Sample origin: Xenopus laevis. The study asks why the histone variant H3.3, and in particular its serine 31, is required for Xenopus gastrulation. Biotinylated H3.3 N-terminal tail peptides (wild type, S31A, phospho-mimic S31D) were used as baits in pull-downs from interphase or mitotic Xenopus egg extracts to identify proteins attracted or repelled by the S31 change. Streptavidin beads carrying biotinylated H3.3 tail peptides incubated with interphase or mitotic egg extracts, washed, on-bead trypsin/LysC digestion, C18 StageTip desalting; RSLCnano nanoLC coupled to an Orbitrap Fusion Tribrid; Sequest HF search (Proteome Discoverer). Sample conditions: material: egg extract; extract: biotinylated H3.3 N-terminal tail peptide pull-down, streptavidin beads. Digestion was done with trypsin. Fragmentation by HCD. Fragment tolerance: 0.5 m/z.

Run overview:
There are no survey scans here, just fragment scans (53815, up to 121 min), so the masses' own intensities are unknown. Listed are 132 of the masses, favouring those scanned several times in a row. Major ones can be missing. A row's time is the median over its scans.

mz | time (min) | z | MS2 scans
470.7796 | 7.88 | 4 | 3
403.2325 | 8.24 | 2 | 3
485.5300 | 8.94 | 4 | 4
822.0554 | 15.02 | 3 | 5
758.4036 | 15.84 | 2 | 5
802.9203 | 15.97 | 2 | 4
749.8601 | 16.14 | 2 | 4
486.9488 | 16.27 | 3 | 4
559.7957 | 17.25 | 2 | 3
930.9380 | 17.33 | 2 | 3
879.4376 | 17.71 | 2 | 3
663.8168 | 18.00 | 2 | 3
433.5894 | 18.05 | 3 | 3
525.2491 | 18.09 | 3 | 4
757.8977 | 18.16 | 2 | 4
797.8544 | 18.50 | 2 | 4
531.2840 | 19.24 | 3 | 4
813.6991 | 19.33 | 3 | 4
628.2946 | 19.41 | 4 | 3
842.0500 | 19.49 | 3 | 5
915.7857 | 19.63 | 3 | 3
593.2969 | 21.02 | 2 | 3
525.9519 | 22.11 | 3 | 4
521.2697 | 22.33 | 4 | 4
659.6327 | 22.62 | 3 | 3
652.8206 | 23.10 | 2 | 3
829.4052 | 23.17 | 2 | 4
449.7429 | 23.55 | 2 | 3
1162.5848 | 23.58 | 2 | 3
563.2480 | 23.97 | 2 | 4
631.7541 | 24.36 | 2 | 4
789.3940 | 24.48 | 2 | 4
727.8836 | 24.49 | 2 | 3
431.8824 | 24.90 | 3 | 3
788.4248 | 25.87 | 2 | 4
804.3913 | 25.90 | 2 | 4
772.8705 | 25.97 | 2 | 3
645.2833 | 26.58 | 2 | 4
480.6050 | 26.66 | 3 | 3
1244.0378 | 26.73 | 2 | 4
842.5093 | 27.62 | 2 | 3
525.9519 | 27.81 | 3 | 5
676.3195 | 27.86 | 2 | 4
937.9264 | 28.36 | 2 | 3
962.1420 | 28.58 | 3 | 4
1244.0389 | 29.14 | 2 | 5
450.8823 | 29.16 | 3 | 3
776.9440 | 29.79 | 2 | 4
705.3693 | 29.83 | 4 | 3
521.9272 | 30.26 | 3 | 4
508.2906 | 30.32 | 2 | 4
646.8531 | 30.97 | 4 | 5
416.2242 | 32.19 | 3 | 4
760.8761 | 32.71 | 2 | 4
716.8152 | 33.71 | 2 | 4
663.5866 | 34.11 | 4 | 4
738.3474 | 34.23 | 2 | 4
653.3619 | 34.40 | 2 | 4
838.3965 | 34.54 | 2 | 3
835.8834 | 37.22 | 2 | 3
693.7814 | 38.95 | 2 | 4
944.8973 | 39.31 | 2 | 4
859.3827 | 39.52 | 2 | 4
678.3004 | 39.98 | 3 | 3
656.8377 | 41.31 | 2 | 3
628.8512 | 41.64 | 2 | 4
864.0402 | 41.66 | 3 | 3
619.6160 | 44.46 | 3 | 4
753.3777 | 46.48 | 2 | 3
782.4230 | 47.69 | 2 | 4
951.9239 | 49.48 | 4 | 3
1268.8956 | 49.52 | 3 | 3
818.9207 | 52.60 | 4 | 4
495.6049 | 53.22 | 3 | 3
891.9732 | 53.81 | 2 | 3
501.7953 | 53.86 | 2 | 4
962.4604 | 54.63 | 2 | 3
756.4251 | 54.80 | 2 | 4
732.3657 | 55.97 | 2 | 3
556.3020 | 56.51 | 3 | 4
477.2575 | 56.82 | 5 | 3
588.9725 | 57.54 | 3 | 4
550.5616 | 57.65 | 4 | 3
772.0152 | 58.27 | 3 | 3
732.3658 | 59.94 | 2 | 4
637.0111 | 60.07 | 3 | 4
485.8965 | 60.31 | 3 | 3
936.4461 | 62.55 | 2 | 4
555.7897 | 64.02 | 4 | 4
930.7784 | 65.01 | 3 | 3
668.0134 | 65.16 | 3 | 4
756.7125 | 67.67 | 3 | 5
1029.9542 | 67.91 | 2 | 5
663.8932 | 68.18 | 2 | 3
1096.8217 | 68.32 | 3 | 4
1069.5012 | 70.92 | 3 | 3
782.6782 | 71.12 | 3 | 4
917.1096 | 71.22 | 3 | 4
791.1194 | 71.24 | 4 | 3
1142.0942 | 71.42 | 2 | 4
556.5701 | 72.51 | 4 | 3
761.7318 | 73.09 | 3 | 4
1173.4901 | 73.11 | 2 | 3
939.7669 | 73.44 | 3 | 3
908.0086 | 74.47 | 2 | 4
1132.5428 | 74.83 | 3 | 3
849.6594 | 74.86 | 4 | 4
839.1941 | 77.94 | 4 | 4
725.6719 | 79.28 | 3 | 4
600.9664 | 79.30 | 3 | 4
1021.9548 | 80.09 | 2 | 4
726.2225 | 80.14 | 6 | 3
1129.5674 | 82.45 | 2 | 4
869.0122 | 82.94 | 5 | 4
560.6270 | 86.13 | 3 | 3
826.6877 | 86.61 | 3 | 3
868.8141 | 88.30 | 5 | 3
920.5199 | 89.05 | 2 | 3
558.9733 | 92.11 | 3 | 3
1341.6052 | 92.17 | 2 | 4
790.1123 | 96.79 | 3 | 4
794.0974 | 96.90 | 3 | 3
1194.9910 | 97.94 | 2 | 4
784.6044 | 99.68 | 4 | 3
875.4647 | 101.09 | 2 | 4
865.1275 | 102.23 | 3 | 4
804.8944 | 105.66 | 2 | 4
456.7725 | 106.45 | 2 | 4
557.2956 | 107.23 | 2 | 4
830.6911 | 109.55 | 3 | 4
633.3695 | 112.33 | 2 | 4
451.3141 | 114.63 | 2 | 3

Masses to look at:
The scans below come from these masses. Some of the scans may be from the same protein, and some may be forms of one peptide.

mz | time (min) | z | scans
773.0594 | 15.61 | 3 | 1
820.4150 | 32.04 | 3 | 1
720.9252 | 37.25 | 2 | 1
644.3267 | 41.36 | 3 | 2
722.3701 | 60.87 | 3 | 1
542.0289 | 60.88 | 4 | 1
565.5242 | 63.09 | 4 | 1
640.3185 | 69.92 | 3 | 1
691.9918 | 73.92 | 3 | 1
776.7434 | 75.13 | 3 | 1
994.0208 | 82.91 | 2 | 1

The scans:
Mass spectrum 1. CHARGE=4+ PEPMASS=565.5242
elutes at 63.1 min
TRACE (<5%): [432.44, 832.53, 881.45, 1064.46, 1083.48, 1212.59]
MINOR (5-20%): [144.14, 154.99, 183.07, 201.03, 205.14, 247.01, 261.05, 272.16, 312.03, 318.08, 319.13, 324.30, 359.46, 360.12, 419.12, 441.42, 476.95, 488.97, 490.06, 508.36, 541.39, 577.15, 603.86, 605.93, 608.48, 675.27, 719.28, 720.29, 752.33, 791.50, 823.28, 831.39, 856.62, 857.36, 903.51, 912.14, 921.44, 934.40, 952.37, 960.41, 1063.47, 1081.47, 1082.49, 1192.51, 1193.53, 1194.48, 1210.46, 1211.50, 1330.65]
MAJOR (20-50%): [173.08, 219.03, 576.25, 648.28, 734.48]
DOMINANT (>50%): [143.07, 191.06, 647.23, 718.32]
Labelled peaks: 191.06 (a2), 201.03 (b2-H2O), 219.03 (b2), 324.30 (y6++), 360.12 (y3), 419.12 (b4), 576.25 (y5), 577.15 (y5 13C), 647.23 (y6), 648.28 (y6 13C), 718.32 (y7), 719.28 (y7 13C), 734.48 (y13++), 831.39 (y8), 832.53 (y8 13C), 856.62 (y15++), 921.44 (y16++), 960.41 (y9), 1330.65 (y12)
Call: SMEAEMIHLQEELAASERGK
Probability: 99%
Source protein: Myosin-9 (myh9.S, A0A1L8GGP5)

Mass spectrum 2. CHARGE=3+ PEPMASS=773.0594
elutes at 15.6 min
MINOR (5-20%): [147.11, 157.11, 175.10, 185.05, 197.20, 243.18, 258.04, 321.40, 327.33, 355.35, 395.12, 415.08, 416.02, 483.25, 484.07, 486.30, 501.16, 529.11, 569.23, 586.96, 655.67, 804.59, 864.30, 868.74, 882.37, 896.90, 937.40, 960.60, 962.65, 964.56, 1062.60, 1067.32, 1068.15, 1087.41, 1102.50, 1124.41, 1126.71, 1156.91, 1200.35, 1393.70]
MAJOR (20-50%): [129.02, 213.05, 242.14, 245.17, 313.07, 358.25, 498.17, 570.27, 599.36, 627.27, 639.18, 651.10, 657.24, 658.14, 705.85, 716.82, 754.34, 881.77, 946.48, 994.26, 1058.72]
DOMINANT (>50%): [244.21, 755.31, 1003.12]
Labelled peaks: 129.02 (y1-H2O), 147.11 (y1), 157.11 (a2 or b3++), 185.05 (b2), 313.07 (b3), 586.96 (y10-H2O++), 639.18 (y11++), 881.77 (y15++), 946.48 (y16++), 960.60 (y8), 1003.12 (y17++), 1067.32 (y18++), 1102.50 (y19++)
Call: IAQLEEQLDSETKERQNASK
Probability: 90%
Source protein: Myosin-9 (myh9.S, A0A1L8GGP5)

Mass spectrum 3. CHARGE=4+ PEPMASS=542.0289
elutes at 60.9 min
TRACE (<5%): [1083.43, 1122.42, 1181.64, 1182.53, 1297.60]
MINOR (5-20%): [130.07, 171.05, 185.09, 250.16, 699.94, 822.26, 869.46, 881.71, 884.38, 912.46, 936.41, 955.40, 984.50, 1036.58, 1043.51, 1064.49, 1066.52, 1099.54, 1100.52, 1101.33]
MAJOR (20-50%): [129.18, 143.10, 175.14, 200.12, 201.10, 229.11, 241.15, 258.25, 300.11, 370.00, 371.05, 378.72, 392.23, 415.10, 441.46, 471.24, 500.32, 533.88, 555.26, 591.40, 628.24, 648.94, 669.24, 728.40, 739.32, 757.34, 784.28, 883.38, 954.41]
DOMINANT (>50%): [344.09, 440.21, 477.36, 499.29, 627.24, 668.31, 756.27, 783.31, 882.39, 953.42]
Labelled peaks: 175.14 (y1), 250.16 (b4++), 258.25 (b2), 371.05 (b3), 378.72 (b6++), 392.23 (y6++), 440.21 (y3), 471.24 (a4), 477.36 (y8++), 499.29 (b4), 500.32 (b4 13C), 533.88 (y9++), 555.26 (y4), 591.40 (y10++), 627.24 (b5), 628.24 (b5 13C), 648.94 (y11++), 668.31 (y5), 669.24 (y5 13C), 728.40 (a6), 739.32 (b6-NH3), 756.27 (b6), 757.34 (b6 13C), 783.31 (y6), 784.28 (y6 13C), 869.46 (b7), 882.39 (y7), 883.38 (y7 13C), 936.41 (y8-NH3), 953.42 (y8), 984.50 (b8), 1066.52 (y9), 1099.54 (b9), 1100.52 (b9 13C), 1181.64 (y10), 1182.53 (y10 13C)
Call: TRLQQELDDIAVDLDHQR
Probability: 99%
Source protein: Myosin-9 (myh9.S, A0A1L8GGP5)

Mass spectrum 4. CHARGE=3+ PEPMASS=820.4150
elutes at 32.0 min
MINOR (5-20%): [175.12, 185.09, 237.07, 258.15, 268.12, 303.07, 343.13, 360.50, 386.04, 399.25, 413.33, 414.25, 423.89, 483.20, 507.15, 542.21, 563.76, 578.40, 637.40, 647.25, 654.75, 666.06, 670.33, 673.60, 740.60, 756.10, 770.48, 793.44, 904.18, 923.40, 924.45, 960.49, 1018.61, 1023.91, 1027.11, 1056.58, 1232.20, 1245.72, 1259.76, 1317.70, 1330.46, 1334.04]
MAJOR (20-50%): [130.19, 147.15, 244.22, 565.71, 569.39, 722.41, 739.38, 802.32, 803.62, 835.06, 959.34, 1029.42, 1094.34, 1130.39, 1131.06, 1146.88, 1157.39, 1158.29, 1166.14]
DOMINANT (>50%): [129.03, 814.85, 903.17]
Labelled peaks: 129.03 (y1-H2O), 147.15 (y1), 414.25 (b4), 542.21 (b5), 565.71 (y10++), 637.40 (b6-H2O), 903.17 (y8 or y16++), 959.34 (y17++), 1023.91 (y18++), 1029.42 (b9), 1130.39 (y10 or y20++), 1157.39 (b21++), 1166.14 (y21++), 1245.72 (y11)
Call: KATLQIDQMNADLNAERSNAQK
Probability: 90%
Source protein: Myosin-9 (myh9.S, A0A1L8GGP5)

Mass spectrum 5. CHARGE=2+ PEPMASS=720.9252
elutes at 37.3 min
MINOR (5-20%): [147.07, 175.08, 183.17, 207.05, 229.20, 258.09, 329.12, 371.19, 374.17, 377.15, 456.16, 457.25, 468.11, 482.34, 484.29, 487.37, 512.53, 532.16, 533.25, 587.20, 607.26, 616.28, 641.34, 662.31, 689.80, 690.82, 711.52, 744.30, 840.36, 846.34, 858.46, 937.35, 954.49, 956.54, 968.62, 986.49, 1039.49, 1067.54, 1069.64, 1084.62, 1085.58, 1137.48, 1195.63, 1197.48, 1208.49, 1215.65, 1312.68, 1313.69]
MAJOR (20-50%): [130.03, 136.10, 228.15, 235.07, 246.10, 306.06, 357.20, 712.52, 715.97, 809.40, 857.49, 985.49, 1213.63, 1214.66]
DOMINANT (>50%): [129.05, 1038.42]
Labelled peaks: 129.05 (y1-H2O), 147.07 (y1), 228.15 (b2), 246.10 (y2), 329.12 (a3), 357.20 (b3), 374.17 (y3), 456.16 (b4), 487.37 (y4), 607.26 (y10++), 616.28 (y5), 744.30 (y6), 857.49 (y7), 858.46 (y7 13C), 954.49 (b8), 985.49 (y8), 986.49 (y8 13C), 1067.54 (b9), 1084.62 (y9), 1195.63 (b10), 1213.63 (y10), 1312.68 (y11), 1313.69 (y11 13C)
Call: KVEVQLQELQVK
Probability: 99%
Source protein: Myosin-9 (myh9.S, A0A1L8GGP5)

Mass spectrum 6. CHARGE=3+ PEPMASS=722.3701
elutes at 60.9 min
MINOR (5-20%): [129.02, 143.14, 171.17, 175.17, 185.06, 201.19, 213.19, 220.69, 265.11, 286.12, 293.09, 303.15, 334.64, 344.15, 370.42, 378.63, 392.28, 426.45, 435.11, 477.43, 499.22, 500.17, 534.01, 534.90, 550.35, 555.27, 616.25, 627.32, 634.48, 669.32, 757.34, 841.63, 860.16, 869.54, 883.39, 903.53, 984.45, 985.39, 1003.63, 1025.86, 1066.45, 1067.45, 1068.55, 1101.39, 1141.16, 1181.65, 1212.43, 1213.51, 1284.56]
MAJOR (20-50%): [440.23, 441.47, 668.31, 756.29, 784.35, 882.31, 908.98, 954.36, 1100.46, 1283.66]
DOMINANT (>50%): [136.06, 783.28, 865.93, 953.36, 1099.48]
Same neutral mass as scan 3, at another charge and at about the same time. Shared peaks include that scan's y6, y6++, y7, y8, y8++, y9, y9++ and y10.
Labelled peaks: 175.17 (y1), 220.69 (y3++), 286.12 (y2-NH3), 303.15 (y2), 334.64 (y5++), 378.63 (b6++), 392.28 (y6++), 435.11 (b7++), 440.23 (y3), 477.43 (y8++), 499.22 (b4), 534.01 (y9++), 550.35 (b9++), 555.27 (y4), 627.32 (b5), 668.31 (y5), 669.32 (y5 13C), 756.29 (b6), 757.34 (b6 13C), 783.28 (y6), 784.35 (y6 13C), 869.54 (b7), 882.31 (y7), 883.39 (y7 13C), 953.36 (y8), 984.45 (b8), 985.39 (b8 13C), 1066.45 (y9), 1099.48 (b9), 1100.46 (b9 13C), 1181.65 (y10), 1212.43 (b10), 1213.51 (b10 13C), 1283.66 (b11), 1284.56 (b11 13C)
Call: TRLQQELDDIAVDLDHQR
Probability: 99%
Source protein: Myosin-9 (myh9.S, A0A1L8GGP5)

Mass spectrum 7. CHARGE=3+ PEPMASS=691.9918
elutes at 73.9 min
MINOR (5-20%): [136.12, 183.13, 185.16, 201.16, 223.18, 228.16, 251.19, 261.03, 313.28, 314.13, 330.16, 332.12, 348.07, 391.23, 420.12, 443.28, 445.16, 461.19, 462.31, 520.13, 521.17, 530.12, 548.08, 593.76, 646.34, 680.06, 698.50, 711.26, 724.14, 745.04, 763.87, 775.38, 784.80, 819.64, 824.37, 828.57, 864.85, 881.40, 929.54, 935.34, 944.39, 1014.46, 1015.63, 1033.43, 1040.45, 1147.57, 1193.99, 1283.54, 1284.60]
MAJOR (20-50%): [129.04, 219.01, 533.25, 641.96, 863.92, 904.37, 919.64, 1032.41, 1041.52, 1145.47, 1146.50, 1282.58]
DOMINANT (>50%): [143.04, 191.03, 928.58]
Compared with scan 1, this peptide measures about 185.11 Da lighter. Shared peaks include that scan's b2. Shifted by that mass: scan 1's y5 to 391.23 (y3 here), y6 to 462.31 (y4 here), y7 to 533.25 (y5 here), y8 to 646.34 (y6 here), y9 to 775.38 (y7 here).
Labelled peaks: 191.03 (a2), 219.01 (b2), 348.07 (b3), 391.23 (y3), 445.16 (y4-NH3), 462.31 (y4), 520.13 (a5), 530.12 (b5-H2O), 533.25 (y5), 548.08 (b5), 641.96 (y11++), 646.34 (y6), 698.50 (y12++), 763.87 (y13++), 775.38 (y7), 828.57 (y14++), 863.92 (y15++), 904.37 (y8), 928.58 (y16++), 1014.46 (y9-H2O or a9), 1032.41 (y9), 1033.43 (y9 13C), 1145.47 (y10), 1146.50 (y10 13C), 1282.58 (y11), 1283.54 (y11 13C)
Call: SMEAEMIHLQEELAASER
Probability: 99%
Source protein: Myosin-9 (myh9.S, A0A1L8GGP5)

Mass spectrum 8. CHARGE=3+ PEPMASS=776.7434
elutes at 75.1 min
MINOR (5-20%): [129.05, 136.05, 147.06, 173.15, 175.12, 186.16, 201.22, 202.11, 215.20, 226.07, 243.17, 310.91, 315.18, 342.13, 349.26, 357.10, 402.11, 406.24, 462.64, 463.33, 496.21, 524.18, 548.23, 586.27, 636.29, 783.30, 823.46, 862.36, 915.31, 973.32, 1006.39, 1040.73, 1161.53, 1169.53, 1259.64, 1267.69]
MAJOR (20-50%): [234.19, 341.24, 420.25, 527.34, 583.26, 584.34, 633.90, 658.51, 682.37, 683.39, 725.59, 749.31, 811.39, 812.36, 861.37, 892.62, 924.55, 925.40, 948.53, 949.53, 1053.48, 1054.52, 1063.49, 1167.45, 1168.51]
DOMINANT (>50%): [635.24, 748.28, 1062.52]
Labelled peaks: 129.05 (y1-H2O), 147.06 (y1), 175.12 (y3++), 186.16 (b2), 234.19 (y2), 349.26 (y3), 402.11 (y4-H2O), 406.24 (b7++), 420.25 (y4), 462.64 (b8++), 527.34 (b9++), 548.23 (y5), 583.26 (b5), 584.34 (b10++), 633.90 (b11++), 635.24 (y6), 636.29 (y6 13C), 682.37 (b6), 748.28 (y7), 749.31 (y7 13C), 811.39 (b7), 861.37 (y8), 862.36 (y8 13C), 924.55 (b8), 925.40 (b8 13C), 948.53 (y9), 1053.48 (b9), 1062.52 (y10), 1063.49 (y10 13C), 1161.53 (y11), 1167.45 (b10), 1168.51 (b10 13C)
Call: ANRLQVELENVNSLLSQADSK
Probability: 99%
Source protein: Myosin-9 (myh9.S, A0A1L8GGP5)

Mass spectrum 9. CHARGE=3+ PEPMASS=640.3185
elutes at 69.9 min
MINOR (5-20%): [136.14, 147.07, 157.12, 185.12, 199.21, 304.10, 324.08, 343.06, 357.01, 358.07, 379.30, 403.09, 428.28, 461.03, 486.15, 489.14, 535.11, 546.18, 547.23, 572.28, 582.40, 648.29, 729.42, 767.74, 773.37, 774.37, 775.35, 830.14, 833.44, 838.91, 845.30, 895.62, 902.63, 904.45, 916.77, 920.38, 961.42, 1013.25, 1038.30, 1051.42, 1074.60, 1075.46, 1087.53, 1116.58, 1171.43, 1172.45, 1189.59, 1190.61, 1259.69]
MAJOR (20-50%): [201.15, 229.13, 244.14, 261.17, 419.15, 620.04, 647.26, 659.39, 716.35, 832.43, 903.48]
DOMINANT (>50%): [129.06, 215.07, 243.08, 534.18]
Labelled peaks: 129.06 (y1-H2O), 147.07 (y1), 215.07 (a2), 243.08 (b2), 261.17 (y2), 324.08 (y6++), 419.15 (y4), 489.14 (b4), 534.18 (y5), 535.11 (y5 13C), 647.26 (y6), 659.39 (y12++), 716.35 (y13++), 773.37 (y14++), 775.35 (y7), 830.14 (b15++ or y15-H2O++), 832.43 (y8), 833.44 (y8 13C), 838.91 (y15++), 845.30 (b7), 903.48 (y16++), 961.42 (y9), 1074.60 (y10), 1075.46 (y10 13C), 1087.53 (b9), 1116.58 (a10), 1171.43 (y11-H2O), 1172.45 (y11-NH3), 1189.59 (y11), 1190.61 (y11 13C)
Call: LEMDLKDLEGQIDSANK
Probability: 99%
Source protein: Myosin-9 (myh9.S, A0A1L8GGP5)

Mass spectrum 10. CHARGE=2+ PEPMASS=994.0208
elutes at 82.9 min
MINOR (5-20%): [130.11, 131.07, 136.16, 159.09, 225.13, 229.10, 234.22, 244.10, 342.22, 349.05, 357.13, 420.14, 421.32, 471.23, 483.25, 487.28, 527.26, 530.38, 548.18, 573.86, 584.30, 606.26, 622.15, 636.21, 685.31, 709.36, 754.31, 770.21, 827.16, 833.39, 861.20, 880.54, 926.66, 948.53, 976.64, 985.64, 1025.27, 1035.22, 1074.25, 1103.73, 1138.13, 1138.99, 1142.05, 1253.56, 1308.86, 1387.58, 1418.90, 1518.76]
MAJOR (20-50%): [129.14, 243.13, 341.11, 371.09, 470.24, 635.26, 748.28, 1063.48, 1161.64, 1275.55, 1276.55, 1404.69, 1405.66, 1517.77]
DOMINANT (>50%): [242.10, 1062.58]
Relative to scan 8, this peptide measures about 341.18 Da lighter. The peaks in common include that scan's y3, y4, y5, y6, y7, y9, y10 and y11. Shifted by that mass: that scan's b5 to 242.10 (b2 here), b6 to 341.11 (b3 here), b7 to 470.24 (b4 here).
Labelled peaks: 129.14 (y1-H2O), 225.13 (b2-NH3), 234.22 (y2), 242.10 (b2), 341.11 (b3), 349.05 (y3), 420.14 (y4), 470.24 (b4), 548.18 (y5), 635.26 (y6), 636.21 (y6 13C), 748.28 (y7), 948.53 (y9), 1062.58 (y10), 1063.48 (y10 13C), 1161.64 (y11), 1275.55 (y12), 1276.55 (y12 13C), 1387.58 (y13-NH3), 1404.69 (y13), 1517.77 (y14), 1518.76 (y14 13C)
Call: LQVELENVNSLLSQADSK
Probability: 99%
Source protein: Myosin-9 (myh9.S, A0A1L8GGP5)

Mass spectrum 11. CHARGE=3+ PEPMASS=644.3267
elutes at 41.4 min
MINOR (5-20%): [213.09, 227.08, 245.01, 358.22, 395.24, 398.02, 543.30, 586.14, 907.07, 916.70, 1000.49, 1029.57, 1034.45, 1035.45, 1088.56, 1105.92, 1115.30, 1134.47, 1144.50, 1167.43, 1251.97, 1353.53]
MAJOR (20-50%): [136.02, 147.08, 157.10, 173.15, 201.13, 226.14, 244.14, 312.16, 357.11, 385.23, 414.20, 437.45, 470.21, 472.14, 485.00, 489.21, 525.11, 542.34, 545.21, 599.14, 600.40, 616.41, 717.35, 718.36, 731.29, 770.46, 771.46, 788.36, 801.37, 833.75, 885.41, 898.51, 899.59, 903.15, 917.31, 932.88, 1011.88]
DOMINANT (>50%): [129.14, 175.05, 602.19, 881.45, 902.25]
Against scan 4, the neutral mass is about 528.26 Da lighter. The peaks in common include that scan's b4, b5 and b9. Shifted by that mass, divided by the ion's charge: that scan's y11 to 717.35 (y6 here), y21++ to 902.25 (y16++ here).
Labelled peaks: 157.10 (y1-H2O), 175.05 (y1), 357.11 (y3-H2O), 414.20 (b4), 472.14 (y4-NH3), 489.21 (y4), 542.34 (b5), 543.30 (b5 13C), 602.19 (y5), 717.35 (y6), 770.46 (b7), 788.36 (y7), 885.41 (y8-NH3), 898.51 (b8), 899.59 (b8 13C), 902.25 (y16++), 1029.57 (b9), 1144.50 (y10-NH3)
Call: KATLQIDQMNADLNAER
Probability: 99%
Source protein: Myosin-9 (myh9.S, A0A1L8GGP5)

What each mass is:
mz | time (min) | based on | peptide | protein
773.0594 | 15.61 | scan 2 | IAQLEEQLDSETKERQNASK | myh9.S
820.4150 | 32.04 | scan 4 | KATLQIDQMNADLNAERSNAQK | myh9.S
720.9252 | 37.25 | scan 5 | KVEVQLQELQVK | myh9.S
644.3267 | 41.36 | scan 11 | KATLQIDQMNADLNAER | myh9.S
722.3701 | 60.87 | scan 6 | TRLQQELDDIAVDLDHQR | myh9.S
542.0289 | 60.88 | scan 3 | TRLQQELDDIAVDLDHQR | myh9.S
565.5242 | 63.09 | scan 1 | SMEAEMIHLQEELAASERGK | myh9.S
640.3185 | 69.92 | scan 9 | LEMDLKDLEGQIDSANK | myh9.S
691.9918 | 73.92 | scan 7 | SMEAEMIHLQEELAASER | myh9.S
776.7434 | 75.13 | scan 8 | ANRLQVELENVNSLLSQADSK | myh9.S
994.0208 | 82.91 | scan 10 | LQVELENVNSLLSQADSK | myh9.S

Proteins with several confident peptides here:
- Scans 1, 2, 3, 4, 5, 6, 7, 8, 9, 10 and 11: 10 peptides of Myosin-9 (myh9.S, A0A1L8GGP5). These scans cover residues 1249-1260, 1275-1295, 1416-1433, 1615-1631, 1677-1696, 1754-1775 and 1816-1835 of its 1960 residues.